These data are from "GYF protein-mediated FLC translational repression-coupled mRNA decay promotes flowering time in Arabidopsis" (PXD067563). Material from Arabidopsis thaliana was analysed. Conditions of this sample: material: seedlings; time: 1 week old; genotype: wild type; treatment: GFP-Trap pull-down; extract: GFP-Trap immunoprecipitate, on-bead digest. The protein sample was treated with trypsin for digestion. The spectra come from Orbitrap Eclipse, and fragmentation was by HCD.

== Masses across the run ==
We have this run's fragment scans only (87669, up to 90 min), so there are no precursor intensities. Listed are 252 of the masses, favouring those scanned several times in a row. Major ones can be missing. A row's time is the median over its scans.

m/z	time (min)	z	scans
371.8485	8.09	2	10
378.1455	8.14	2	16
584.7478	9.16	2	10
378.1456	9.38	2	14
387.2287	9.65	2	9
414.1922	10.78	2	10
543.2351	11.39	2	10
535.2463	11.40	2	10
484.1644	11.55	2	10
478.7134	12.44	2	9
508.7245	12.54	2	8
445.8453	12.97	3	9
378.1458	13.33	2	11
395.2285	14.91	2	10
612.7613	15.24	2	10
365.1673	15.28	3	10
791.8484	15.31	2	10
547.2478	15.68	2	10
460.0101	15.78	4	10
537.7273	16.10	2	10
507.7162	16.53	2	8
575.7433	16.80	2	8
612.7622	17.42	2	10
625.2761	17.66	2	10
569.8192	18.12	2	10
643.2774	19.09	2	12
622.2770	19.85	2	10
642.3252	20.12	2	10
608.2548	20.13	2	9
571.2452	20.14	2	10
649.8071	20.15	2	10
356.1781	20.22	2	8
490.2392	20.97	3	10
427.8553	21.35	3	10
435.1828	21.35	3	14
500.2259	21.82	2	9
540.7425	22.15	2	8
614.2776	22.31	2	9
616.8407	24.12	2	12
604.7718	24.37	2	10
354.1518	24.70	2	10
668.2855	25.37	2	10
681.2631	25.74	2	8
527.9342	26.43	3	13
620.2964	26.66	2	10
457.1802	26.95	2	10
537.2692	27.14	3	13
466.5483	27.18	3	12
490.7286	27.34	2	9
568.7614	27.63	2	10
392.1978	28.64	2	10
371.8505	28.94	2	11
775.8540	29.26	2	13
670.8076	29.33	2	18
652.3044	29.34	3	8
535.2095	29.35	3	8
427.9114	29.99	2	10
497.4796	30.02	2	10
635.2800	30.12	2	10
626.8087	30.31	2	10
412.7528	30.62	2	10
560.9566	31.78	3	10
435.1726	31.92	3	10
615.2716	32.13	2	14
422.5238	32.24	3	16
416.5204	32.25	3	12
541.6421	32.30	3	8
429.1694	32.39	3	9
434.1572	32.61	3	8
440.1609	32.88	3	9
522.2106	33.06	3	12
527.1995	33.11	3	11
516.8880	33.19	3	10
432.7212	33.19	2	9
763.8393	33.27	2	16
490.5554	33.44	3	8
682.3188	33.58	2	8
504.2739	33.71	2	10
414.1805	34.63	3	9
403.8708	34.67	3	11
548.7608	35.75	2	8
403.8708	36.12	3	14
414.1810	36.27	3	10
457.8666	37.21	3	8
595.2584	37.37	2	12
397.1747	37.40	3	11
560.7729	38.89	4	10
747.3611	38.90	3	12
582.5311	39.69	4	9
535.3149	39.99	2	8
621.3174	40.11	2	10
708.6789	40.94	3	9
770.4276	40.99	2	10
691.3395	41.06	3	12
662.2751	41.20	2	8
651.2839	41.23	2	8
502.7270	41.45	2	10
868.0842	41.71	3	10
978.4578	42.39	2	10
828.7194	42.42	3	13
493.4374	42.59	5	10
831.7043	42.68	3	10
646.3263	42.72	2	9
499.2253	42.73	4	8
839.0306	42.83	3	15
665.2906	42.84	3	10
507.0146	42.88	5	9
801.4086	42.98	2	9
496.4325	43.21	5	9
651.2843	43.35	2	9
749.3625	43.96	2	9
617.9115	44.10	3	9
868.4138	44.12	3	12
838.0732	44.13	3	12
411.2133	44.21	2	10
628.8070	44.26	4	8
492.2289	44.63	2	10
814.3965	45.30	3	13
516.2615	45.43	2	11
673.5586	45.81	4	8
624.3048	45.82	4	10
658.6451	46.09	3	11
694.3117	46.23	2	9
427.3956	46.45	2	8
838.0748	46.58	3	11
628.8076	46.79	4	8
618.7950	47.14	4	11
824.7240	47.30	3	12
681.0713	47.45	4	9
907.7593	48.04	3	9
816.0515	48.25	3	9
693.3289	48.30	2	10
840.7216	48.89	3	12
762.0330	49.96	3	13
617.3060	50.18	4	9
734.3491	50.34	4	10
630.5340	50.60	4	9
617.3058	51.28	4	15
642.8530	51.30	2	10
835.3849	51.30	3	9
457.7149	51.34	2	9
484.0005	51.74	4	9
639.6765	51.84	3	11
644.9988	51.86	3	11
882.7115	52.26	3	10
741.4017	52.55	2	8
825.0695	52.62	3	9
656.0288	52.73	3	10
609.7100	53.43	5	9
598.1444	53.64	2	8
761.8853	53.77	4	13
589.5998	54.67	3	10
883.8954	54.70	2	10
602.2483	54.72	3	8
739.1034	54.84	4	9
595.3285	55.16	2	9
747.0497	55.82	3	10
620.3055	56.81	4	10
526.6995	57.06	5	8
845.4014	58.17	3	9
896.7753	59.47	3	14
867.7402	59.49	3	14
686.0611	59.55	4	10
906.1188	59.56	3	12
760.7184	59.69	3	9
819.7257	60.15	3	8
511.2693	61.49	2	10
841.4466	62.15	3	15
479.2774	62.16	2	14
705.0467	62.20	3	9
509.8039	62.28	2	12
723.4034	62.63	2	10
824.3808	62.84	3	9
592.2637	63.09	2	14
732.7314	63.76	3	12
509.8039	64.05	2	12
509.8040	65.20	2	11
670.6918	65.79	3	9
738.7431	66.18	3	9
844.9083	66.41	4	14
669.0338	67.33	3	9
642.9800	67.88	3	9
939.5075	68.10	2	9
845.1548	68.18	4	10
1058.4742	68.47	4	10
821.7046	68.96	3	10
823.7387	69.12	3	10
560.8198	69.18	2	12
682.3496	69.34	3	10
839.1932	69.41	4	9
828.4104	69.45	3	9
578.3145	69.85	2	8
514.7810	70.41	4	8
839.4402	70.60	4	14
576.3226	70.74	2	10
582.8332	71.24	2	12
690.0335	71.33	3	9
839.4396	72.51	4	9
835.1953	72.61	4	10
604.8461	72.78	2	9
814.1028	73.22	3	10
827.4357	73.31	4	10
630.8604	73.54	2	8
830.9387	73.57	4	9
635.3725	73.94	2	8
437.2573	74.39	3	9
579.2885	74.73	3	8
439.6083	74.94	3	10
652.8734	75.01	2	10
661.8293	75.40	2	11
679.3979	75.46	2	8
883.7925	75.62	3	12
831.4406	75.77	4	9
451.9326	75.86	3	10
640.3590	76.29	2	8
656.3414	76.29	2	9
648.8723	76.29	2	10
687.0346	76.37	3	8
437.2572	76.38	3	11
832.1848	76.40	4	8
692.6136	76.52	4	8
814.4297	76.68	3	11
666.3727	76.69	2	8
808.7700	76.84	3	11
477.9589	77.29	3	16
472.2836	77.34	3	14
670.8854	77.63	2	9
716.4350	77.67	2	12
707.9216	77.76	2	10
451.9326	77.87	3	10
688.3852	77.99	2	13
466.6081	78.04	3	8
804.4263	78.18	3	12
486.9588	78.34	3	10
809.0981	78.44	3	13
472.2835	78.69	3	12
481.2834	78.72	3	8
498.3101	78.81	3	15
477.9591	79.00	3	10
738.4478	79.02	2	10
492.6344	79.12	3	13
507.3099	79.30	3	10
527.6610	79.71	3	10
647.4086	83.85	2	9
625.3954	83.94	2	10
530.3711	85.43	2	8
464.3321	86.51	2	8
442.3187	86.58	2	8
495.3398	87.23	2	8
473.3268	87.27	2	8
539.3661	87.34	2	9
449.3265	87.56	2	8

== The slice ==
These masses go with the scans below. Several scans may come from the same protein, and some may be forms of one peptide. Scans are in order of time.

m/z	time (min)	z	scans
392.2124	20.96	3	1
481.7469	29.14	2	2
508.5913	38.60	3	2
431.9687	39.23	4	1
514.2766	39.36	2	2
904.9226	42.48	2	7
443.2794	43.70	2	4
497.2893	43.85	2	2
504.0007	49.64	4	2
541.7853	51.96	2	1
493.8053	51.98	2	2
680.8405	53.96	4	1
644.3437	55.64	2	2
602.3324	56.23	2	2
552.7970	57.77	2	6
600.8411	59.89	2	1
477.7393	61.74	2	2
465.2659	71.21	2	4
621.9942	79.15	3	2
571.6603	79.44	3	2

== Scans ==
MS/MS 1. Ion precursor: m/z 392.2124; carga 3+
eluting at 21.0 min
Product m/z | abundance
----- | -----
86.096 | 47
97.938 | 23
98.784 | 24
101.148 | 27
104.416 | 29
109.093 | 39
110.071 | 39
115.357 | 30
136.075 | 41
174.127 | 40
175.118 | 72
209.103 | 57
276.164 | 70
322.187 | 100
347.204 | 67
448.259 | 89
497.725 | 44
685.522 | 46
Assignments: 86.096: imm(L/I), 110.071: imm(H), 136.075: imm(Y), 175.118: y(1), 209.103: internal AH, 276.164: y(2), 322.187: b(3), 347.204: y(3), 448.259: y(4)
Ranked matches:
1. LAHIYETATR - 85%
From: Probable polyamine oxidase 5 (PAO5, Q9SU79)

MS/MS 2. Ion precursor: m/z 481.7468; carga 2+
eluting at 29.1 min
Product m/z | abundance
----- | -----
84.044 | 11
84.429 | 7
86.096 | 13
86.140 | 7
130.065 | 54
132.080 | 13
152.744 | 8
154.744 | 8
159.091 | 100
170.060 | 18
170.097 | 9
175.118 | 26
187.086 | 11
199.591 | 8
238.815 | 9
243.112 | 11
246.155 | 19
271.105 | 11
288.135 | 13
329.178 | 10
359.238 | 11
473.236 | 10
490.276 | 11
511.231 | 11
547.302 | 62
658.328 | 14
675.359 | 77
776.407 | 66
Assignments: 84.044: imm(Q-NH3), 86.096: imm(L/I), 159.091: imm(W), 175.118: y(1), 246.155: y(2), 288.135: b(2), 359.238: y(3), 473.236: prec-NH3++, 490.276: y(4), 547.302: y(5), 658.328: y(6)-NH3, 675.359: y(6), 776.407: y(7)
Ranked matches:
1. WTQGMIAR - 99%
From: Importin N-terminal domain-containing protein (AXX17_At3g08530, A0A178VBV4)

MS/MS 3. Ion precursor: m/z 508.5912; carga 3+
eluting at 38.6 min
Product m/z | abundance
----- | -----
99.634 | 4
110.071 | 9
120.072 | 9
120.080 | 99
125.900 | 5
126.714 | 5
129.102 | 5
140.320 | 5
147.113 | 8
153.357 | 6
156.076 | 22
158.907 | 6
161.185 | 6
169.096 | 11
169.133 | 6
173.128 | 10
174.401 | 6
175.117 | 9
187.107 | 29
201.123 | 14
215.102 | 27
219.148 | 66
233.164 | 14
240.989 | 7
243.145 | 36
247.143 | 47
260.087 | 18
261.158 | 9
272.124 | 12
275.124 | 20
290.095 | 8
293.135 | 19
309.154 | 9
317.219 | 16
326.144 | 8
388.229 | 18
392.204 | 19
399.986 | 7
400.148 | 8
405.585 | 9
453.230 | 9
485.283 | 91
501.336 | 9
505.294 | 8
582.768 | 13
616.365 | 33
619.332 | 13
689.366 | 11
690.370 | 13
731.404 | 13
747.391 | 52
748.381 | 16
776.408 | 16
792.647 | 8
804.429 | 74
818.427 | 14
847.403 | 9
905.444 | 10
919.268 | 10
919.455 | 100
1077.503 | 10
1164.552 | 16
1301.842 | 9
Assignments: 110.071: imm(H), 120.080: imm(F), 156.076: y(1), 219.148: a(2), 247.143: b(2), 260.087: internal SGD, 275.124: y(2)-H2O, 293.135: y(2), 392.204: y(3), 453.230: y(9)++, 505.294: y(4), 582.768: y(12)++, 619.332: y(5), 690.370: y(6), 747.391: y(7), 818.427: y(8), 905.444: b(10), 1077.503: y(11), 1164.552: y(12)
Ranked matches:
1. VFLSGDSAGANIVHH - 99%
From: Probable carboxylesterase 12 (CXE12, Q9SMN0)

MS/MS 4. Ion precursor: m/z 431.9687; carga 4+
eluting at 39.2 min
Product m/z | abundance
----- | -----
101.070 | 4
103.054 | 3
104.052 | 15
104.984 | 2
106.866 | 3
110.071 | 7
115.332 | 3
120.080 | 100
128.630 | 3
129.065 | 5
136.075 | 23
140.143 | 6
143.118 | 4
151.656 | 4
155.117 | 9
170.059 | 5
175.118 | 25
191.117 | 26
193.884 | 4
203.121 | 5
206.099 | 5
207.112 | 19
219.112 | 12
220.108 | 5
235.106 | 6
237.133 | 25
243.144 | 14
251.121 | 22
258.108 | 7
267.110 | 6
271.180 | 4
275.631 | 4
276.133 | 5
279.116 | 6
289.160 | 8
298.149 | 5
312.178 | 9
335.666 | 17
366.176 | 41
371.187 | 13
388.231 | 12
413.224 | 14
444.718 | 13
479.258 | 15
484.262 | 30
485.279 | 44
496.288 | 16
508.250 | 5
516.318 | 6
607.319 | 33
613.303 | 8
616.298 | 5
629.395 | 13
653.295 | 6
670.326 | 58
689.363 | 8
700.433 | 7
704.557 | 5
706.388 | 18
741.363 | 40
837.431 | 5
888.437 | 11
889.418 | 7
Assignments: 101.070: imm(Q), 104.052: imm(M), 110.071: imm(H), 120.080: imm(F), 129.065: internal AG, 175.118: y(1), 191.117: internal FA-CO, 207.112: y(3)++, 219.112: internal FA, 237.133: b(2), 251.121: internal MF-CO, 258.108: internal AGE, 267.110: internal HE, 276.133: internal FAG, 279.116: internal MF, 298.149: y(5)-H2O++, 312.178: y(2), 335.666: y(6)++, 366.176: b(3), 371.187: y(7)++, 413.224: y(3), 444.718: y(8)++, 479.258: b(4), 484.262: y(4), 508.250: internal HELQ, 607.319: b(5), 613.303: y(5), 653.295: y(6)-NH3, 670.326: y(6), 689.363: b(6)-NH3, 706.388: b(6), 741.363: y(7), 837.431: b(7), 888.437: y(8)
Ranked matches:
1. VHELQVMFAGEATHR - 99%
From: Probable polyamine oxidase 5 (PAO5, Q9SU79)

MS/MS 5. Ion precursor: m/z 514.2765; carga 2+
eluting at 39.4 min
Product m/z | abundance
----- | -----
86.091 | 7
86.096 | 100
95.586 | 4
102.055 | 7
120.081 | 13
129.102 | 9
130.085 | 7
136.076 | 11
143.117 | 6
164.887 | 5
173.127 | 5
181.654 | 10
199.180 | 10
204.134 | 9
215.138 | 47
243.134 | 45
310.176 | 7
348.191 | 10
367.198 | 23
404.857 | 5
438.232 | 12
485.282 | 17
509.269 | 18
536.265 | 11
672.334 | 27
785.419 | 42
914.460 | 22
Assignments: 86.096: imm(L/I), 102.055: imm(E), 129.102: y(1)-H2O, 130.085: y(1)-NH3, 136.076: imm(Y), 204.134: y(2), 215.138: a(2), 243.134: b(2), 348.191: internal LYA, 367.198: y(3), 438.232: y(4), 509.269: y(5), 672.334: y(6), 785.419: y(7), 914.460: y(8)
Ranked matches:
1. IELYAAYGK - 99%
From: 2Fe-2S ferredoxin-like superfamily protein (At4g32590, F4JUE0)

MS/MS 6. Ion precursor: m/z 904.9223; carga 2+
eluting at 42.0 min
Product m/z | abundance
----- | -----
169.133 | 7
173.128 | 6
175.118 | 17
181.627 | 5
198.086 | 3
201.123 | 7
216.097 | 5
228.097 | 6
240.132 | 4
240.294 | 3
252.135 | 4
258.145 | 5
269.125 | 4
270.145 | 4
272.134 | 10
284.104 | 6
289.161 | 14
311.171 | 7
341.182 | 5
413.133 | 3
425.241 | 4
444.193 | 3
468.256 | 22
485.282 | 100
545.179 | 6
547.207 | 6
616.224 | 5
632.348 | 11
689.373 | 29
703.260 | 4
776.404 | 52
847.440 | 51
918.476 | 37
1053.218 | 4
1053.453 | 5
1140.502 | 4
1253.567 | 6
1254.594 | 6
Assignments: no assignments
Ranked matches: unknown

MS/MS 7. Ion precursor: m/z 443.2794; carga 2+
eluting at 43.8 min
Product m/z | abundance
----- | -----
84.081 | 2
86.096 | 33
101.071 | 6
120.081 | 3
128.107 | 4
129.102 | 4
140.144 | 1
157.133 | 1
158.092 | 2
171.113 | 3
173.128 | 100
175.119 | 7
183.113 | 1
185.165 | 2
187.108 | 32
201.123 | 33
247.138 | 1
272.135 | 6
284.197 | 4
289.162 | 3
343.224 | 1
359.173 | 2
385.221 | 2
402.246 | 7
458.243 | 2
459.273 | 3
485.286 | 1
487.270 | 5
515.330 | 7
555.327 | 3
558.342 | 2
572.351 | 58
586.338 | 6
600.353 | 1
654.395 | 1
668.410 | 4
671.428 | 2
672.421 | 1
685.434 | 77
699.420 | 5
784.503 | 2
Assignments: 86.096: imm(L/I), 158.092: y(1)-NH3, 171.113: internal IG, 173.128: a(2), 175.119: y(1), 183.113: b(2)-H2O, 201.123: b(2), 272.135: y(2)-NH3, 284.197: internal IGL, 289.162: y(2), 343.224: y(6)++, 385.221: y(3)-NH3, 402.246: y(3), 515.330: y(4), 555.327: y(5)-NH3, 572.351: y(5), 668.410: y(6)-NH3, 685.434: y(6), 784.503: y(7)
Ranked matches:
1. TVIGLLNR - 99%
From: 2-hydroxyacyl-CoA lyase (HACL, Q9LF46)

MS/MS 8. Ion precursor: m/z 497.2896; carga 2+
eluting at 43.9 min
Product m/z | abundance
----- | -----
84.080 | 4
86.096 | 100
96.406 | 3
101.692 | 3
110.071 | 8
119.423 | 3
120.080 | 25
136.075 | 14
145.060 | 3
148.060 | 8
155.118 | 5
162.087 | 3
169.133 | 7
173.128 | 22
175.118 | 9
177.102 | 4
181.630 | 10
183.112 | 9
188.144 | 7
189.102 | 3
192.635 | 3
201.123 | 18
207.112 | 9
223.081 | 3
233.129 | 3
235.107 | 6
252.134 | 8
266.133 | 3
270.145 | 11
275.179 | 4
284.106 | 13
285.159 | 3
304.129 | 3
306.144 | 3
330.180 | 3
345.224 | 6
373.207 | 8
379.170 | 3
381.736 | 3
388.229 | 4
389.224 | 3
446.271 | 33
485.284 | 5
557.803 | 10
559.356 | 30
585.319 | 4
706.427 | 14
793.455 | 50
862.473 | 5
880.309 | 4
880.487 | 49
Assignments: 86.096: imm(L/I), 120.080: imm(F), 173.128: a(2), 175.118: y(1), 183.112: b(2)-H2O, 201.123: b(2), 207.112: internal SF-CO, 235.107: internal SF, 270.145: b(3)-H2O, 345.224: y(3), 388.229: y(7)-H2O++, 446.271: y(4), 559.356: y(5), 706.427: y(6), 793.455: y(7), 862.473: y(8)-H2O, 880.487: y(8)
Ranked matches:
1. ISSFITAVR - 99%
From: N-(5'-phosphoribosyl)anthranilate isomerase 1, chloroplastic (PAI1, Q42440) (or a close relative)

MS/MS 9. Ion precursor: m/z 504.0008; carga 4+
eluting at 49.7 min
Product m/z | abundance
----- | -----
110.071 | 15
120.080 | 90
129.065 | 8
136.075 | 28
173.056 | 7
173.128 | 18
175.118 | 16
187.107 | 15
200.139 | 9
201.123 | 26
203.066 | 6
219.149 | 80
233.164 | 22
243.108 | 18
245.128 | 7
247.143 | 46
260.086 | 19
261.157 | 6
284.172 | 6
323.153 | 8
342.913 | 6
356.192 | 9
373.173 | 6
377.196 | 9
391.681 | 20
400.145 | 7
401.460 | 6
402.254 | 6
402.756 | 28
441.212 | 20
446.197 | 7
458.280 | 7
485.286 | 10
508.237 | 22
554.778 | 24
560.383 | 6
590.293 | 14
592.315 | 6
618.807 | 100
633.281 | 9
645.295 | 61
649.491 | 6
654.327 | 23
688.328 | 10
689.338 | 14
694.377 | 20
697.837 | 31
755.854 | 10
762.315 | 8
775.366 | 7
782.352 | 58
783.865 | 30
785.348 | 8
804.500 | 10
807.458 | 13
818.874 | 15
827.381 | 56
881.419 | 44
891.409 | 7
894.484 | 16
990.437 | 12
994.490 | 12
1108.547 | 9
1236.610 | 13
Compared with scan 3, the neutral mass is about 489.22 Da heavier. The peaks in common include that scan's b(2). Shifted by that mass: scan 3's y(1) to 645.295 (y(5) here), y(2) to 782.352 (y(6) here), y(3) to 881.419 (y(7) here), y(5) to 1108.547 (y(9) here), y(7) to 1236.610 (y(11) here).
Assignments: 110.071: imm(H), 120.080: imm(F), 129.065: internal AG, 173.056: internal GD, 173.128: internal LS-CO, 175.118: y(1), 201.123: internal LS, 203.066: internal DS, 219.149: a(2), 233.164: internal FL-CO, 243.108: internal GAN, 247.143: b(2), 260.086: internal SGD, 261.157: internal FL, 323.153: y(5)++, 356.192: internal GANI, 373.173: internal LSGD, 377.196: y(3), 391.681: y(6)++, 441.212: y(7)++, 508.237: y(4), 554.778: y(9)++, 590.293: y(10)++, 618.807: y(11)++, 645.295: y(5), 654.327: y(12)++, 688.328: b(7)-H2O, 697.837: y(13)++, 782.352: y(6), 783.865: y(15)++, 818.874: y(16)-NH3++, 827.381: y(16)++, 881.419: y(7), 1108.547: y(9), 1236.610: y(11)
Ranked matches:
1. VFLSGDSAGANIVHHMAMR - 99%
From: Probable carboxylesterase 12 (CXE12, Q9SMN0)

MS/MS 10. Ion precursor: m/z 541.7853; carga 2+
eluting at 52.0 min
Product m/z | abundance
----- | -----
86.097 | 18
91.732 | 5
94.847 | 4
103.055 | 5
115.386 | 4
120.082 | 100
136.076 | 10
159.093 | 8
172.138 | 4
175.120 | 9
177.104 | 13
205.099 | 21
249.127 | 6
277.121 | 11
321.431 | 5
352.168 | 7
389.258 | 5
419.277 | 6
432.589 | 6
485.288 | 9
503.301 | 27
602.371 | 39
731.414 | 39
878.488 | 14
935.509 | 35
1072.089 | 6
Assignments: 86.097: imm(L/I), 120.082: imm(F), 175.120: y(1), 177.104: a(2), 205.099: b(2), 249.127: internal FE-CO, 277.121: internal FE, 352.168: b(3), 389.258: y(3), 485.288: y(4)-H2O, 503.301: y(4), 602.371: y(5), 731.414: y(6), 878.488: y(7), 935.509: y(8)
Ranked matches:
1. FGFEVNTLR - 99%
From: Glutamate--cysteine ligase, chloroplastic (GSH1, P46309)

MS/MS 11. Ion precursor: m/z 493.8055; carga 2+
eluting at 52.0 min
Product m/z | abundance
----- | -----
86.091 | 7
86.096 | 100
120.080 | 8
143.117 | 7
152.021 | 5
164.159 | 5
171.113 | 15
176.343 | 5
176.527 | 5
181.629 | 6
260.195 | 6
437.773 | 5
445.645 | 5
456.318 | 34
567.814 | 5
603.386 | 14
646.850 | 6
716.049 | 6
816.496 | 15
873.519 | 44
Assignments: 86.096: imm(L/I), 120.080: imm(F), 143.117: a(2), 171.113: b(2), 260.195: y(2), 456.318: y(4), 603.386: y(5), 816.496: y(8), 873.519: y(9)
Ranked matches:
1. IGGGVFPVIK - 99%
From: Dolichyl-diphosphooligosaccharide--protein glycosyltransferase subunit STT3B (STT3B, Q9FX21)

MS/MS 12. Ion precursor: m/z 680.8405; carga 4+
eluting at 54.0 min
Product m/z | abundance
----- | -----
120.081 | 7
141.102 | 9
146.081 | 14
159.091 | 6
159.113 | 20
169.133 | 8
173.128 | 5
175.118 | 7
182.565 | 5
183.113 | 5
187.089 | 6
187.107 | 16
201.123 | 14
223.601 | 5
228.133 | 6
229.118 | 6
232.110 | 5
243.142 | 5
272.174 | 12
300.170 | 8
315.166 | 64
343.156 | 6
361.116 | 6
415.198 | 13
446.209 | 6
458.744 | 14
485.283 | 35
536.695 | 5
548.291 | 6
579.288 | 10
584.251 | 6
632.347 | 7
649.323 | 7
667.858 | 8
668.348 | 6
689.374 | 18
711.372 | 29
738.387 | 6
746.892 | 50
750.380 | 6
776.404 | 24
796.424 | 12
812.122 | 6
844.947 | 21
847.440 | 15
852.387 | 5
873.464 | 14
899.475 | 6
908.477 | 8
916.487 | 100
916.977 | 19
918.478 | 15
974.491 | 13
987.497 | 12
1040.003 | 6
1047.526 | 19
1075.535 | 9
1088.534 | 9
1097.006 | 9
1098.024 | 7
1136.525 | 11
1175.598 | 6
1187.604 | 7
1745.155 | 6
Assignments: 159.091: imm(W), 175.118: y(1), 272.174: y(2), 300.170: b(2), 361.116: internal NMD, 415.198: b(3), 667.858: y(10)++, 711.372: y(11)++, 746.892: y(12)++, 796.424: y(13)++, 844.947: y(14)++, 873.464: y(15)++, 916.977: y(16)++, 974.491: y(17)++, 1040.003: y(18)++
Ranked matches:
1. LWDINMDSGPVASYQVHEHLRPR - 99%
From: Serine/threonine protein phosphatase 2A 55 kDa regulatory subunit B beta isoform (PP2AB2, Q39247)

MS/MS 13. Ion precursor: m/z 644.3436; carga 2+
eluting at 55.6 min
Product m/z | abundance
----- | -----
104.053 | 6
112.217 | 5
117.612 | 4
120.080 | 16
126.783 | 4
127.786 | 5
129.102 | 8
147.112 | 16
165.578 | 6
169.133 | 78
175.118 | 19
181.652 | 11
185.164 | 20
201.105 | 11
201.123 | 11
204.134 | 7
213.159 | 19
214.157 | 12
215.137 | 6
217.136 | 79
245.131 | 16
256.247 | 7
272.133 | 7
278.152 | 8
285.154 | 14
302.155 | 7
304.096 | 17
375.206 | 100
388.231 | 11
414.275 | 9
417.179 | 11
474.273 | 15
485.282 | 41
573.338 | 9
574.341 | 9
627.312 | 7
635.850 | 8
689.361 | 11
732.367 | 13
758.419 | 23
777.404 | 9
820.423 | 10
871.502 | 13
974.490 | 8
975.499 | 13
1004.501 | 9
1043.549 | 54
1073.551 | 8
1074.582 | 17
Assignments: 104.053: imm(M), 129.102: y(1)-H2O, 147.112: y(1), 217.136: a(2), 245.131: b(2), 278.152: y(2), 285.154: internal GQV, 302.155: b(3), 304.096: internal MGD, 375.206: y(3), 417.179: b(4), 474.273: y(4), 573.338: y(5), 758.419: y(7), 871.502: y(8), 1043.549: y(10)
Ranked matches:
1. LMGDLGQVVPMK - 99%
From: NADH dehydrogenase [ubiquinone] 1 alpha subcomplex subunit 9, mitochondrial (At2g20360, Q9SK66)

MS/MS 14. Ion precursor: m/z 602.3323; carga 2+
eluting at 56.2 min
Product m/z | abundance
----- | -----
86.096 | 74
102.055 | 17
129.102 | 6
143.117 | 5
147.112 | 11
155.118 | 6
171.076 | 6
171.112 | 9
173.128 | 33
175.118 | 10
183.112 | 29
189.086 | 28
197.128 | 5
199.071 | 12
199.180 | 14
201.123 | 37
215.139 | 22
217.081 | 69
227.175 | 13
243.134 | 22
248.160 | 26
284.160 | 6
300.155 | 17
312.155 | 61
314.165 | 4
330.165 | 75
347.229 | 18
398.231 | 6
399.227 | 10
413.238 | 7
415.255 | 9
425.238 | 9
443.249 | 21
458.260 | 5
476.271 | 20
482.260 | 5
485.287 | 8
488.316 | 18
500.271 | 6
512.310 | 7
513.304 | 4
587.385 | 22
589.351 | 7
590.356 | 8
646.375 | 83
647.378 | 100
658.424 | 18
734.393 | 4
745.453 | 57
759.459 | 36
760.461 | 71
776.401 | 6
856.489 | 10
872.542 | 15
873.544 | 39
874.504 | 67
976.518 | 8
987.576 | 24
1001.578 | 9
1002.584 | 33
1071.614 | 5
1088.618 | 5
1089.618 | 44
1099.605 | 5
Assignments: 86.096: imm(L/I), 102.055: imm(E), 175.118: y(1), 189.086: a(2), 199.071: b(2)-H2O, 217.081: b(2), 312.155: b(3)-H2O, 330.165: b(3), 485.287: y(9)-H2O++, 488.316: y(4), 587.385: y(5), 658.424: y(6), 745.453: y(7), 856.489: y(8)-H2O, 874.504: y(8), 987.576: y(9), 1099.605: y(10)-NH3
Ranked matches:
1. SEIESAVSLLR - 99%
From: 2-hydroxyacyl-CoA lyase (HACL, Q9LF46)
Further peaks fit a co-eluting peptide: LSELLGIEVTK, charge 2, m/z 601.36; its peaks: 147.112: y(1), 201.123: b(2), 248.160: y(2), 347.229: y(3), 443.249: b(4), 476.271: y(4), 589.351: y(5), 646.375: y(6), 759.459: y(7), 872.542: y(8), 1001.578: y(9), 1088.618: y(10)

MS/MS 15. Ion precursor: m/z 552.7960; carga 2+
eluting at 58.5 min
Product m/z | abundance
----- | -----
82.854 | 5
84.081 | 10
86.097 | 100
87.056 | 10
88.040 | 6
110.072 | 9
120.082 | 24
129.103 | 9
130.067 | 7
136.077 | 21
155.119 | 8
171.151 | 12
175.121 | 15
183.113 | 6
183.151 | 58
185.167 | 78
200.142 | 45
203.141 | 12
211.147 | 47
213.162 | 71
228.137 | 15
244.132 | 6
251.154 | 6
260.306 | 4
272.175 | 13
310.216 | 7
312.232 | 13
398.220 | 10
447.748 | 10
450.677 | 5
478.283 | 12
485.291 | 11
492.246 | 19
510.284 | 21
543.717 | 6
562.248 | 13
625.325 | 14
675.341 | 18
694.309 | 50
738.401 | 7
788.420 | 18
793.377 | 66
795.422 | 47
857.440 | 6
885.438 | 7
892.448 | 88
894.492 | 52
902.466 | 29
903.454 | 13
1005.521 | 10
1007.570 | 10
Assignments: 86.097: imm(L/I), 88.040: imm(D), 175.121: y(1), 185.167: a(2), 213.162: b(2), 312.232: b(3), 492.246: y(3), 694.309: y(5), 793.377: y(6), 892.448: y(7)
Ranked matches:
1. VLVVSDWMR - 99%
From: External alternative NAD(P)H-ubiquinone oxidoreductase B2, mitochondrial (NDB2, Q94BV7) (or a close relative)

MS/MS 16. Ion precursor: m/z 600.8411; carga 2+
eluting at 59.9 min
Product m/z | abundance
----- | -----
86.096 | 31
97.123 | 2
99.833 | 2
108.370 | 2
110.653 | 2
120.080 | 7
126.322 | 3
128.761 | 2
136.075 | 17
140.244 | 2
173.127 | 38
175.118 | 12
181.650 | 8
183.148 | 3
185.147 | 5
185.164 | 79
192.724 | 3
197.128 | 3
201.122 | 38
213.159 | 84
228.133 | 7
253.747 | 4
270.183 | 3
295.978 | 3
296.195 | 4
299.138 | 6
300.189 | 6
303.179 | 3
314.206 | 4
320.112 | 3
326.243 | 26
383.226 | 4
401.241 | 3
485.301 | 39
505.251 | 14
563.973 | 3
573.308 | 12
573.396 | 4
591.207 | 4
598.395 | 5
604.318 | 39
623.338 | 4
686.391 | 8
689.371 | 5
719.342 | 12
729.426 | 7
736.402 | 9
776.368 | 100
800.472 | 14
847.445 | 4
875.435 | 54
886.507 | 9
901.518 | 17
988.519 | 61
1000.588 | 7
Assignments: 86.096: imm(L/I), 175.118: y(1), 185.164: a(2), 213.159: b(2), 270.183: internal LVG, 326.243: b(3), 505.251: y(4), 604.318: y(5), 719.342: y(6), 776.368: y(7), 875.435: y(8), 988.519: y(9)
Ranked matches:
1. LVLVGDVGSWR - 99%
From: Elongator complex protein 2 (ELP2, F4I1S7)

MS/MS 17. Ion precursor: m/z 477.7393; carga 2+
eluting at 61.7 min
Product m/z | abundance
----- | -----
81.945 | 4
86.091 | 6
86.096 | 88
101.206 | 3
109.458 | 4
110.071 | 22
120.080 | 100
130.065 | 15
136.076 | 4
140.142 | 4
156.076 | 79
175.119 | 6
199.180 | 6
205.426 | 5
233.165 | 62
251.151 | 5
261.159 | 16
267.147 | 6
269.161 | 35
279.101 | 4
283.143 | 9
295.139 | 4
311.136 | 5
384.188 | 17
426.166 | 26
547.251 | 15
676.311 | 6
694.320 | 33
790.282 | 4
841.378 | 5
Assignments: 86.096: imm(L/I), 110.071: imm(H), 120.080: imm(F), 136.076: imm(Y), 156.076: y(1), 233.165: a(2), 251.151: y(2)-H2O, 261.159: b(2), 269.161: y(2), 283.143: internal FY-CO, 311.136: internal FY, 384.188: y(3), 426.166: internal FYD, 547.251: y(4), 676.311: y(5)-H2O, 694.320: y(5)
Ranked matches:
1. LFFYDLH - 99%
From: Lysine--tRNA ligase, cytoplasmic (At3g11710, Q9ZPI1)

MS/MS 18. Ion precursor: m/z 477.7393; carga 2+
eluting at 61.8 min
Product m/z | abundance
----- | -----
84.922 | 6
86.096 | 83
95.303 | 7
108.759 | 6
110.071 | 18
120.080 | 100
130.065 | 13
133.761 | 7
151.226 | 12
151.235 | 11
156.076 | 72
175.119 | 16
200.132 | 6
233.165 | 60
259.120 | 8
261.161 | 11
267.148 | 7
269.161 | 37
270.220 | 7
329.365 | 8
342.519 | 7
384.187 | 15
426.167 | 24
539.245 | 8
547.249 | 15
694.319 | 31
Same precursor as scan 17 and at about the same time. Shared peaks include scan 17's b(2), y(1), y(2), y(3), y(4) and y(5).
Assignments: 86.096: imm(L/I), 110.071: imm(H), 120.080: imm(F), 156.076: y(1), 233.165: a(2), 261.161: b(2), 269.161: y(2), 384.187: y(3), 426.167: internal FYD, 547.249: y(4), 694.319: y(5)
Ranked matches:
1. LFFYDLH - 99%
From: Lysine--tRNA ligase, cytoplasmic (At3g11710, Q9ZPI1)

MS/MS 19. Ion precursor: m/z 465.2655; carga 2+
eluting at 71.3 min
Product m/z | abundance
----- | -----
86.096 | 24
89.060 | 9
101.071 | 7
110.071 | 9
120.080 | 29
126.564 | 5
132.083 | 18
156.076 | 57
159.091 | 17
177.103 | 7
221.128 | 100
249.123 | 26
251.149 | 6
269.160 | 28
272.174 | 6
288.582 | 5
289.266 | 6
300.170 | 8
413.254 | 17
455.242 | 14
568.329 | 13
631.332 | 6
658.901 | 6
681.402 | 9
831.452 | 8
Assignments: 86.096: imm(L/I), 110.071: imm(H), 120.080: imm(F), 156.076: y(1), 159.091: imm(W), 221.128: a(2), 249.123: b(2), 251.149: y(2)-H2O, 269.160: y(2), 272.174: internal LW-CO, 300.170: internal LW, 413.254: internal ILW, 455.242: y(3), 568.329: y(4), 681.402: y(5)
Ranked matches:
1. TFILWLH - 99%
From: Probable carboxylesterase SOBER1-like (At4g22300, Q8GYK2) (or a close relative)

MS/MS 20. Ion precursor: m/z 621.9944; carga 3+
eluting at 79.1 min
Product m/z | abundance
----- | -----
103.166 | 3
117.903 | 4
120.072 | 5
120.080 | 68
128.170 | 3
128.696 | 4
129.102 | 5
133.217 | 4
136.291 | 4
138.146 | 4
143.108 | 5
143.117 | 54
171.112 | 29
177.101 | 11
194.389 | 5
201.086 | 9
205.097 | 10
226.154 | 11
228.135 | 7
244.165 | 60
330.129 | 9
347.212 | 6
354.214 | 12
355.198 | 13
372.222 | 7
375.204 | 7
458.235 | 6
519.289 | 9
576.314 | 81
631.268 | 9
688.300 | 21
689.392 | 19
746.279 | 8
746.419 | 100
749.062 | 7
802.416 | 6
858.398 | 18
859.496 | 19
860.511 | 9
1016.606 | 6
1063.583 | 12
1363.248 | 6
Assignments: 120.080: imm(F), 129.102: y(1)-H2O, 143.117: a(2), 171.112: b(2), 177.101: internal GF-CO, 201.086: internal AE, 205.097: internal GF, 226.154: y(2)-H2O, 228.135: internal GIG, 244.165: y(2), 330.129: internal AEE, 354.214: y(3)-H2O, 355.198: y(3)-NH3, 372.222: y(3), 375.204: internal GIGF, 519.289: y(4), 576.314: y(5), 631.268: b(6), 688.300: b(7), 689.392: y(6), 746.419: y(7), 858.398: b(9), 859.496: y(8), 1063.583: y(10)
Ranked matches:
1. AVAEEMGIGFLGIGFQPK - 99%
From: Glutamate--cysteine ligase, chloroplastic (GSH1, P46309)

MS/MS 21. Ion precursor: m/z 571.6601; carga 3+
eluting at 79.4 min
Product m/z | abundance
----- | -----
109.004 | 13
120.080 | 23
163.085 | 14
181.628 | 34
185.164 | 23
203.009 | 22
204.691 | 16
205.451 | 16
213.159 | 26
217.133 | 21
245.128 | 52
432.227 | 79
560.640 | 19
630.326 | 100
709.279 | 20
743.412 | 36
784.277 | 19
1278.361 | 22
Assignments: 120.080: imm(F), 185.164: a(2), 213.159: b(2), 217.133: internal PF-CO, 245.128: internal PF, 432.227: y(4), 630.326: y(6), 743.412: y(7)
Ranked matches:
1. LVEITGIPFLPTPMGK - 90%
From: 2-hydroxyacyl-CoA lyase (HACL, Q9LF46)

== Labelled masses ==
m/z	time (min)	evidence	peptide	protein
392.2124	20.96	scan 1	LAHIYETATR	PAO5
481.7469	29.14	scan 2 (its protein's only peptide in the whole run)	WTQGMIAR	Importin N-terminal domain-containing protein (A0A178VBV4) (rests on one peptide)
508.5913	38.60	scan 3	VFLSGDSAGANIVHH	CXE12
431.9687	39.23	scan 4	VHELQVMFAGEATHR	PAO5
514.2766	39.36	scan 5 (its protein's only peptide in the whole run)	IELYAAYGK	2Fe-2S ferredoxin-like superfamily protein (F4JUE0) (rests on one peptide)
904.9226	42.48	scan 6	unknown	-
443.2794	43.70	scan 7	TVIGLLNR	HACL
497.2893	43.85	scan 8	ISSFITAVR	PAI1 (or a close relative)
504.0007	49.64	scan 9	VFLSGDSAGANIVHHMAMR	CXE12
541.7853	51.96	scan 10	FGFEVNTLR	GSH1
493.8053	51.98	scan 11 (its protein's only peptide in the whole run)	IGGGVFPVIK	STT3B (rests on one peptide)
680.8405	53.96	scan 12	LWDINMDSGPVASYQVHEHLRPR	PP2AB2
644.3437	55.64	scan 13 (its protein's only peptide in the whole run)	LMGDLGQVVPMK	At2g20360 (rests on one peptide)
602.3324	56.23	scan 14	SEIESAVSLLR	HACL
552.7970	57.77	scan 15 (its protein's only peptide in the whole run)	VLVVSDWMR	NDB2 (or a close relative) (rests on one peptide)
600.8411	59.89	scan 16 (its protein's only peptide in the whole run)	LVLVGDVGSWR	ELP2 (rests on one peptide)
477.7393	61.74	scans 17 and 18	LFFYDLH	At3g11710
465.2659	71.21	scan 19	TFILWLH	At4g22300 (or a close relative)
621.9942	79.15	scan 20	AVAEEMGIGFLGIGFQPK	GSH1
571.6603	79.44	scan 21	LVEITGIPFLPTPMGK	HACL

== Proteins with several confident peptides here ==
- Scans 1 and 4: 2 peptides of Probable polyamine oxidase 5 (PAO5, Q9SU79). These scans cover residues 141-150 and 491-505 of its 533 residues.
- Scans 3 and 9: 2 peptides of Probable carboxylesterase 12 (CXE12, Q9SMN0). These scans cover residues 156-174 of its 324 residues.
- Scans 7, 14 and 21: 3 peptides of 2-hydroxyacyl-CoA lyase (HACL, Q9LF46). These scans cover residues 204-214, 239-254 and 329-336 of its 572 residues.
- Scans 10 and 20: 2 peptides of Glutamate--cysteine ligase, chloroplastic (GSH1, P46309). These scans cover residues 117-125 and 198-215 of its 522 residues.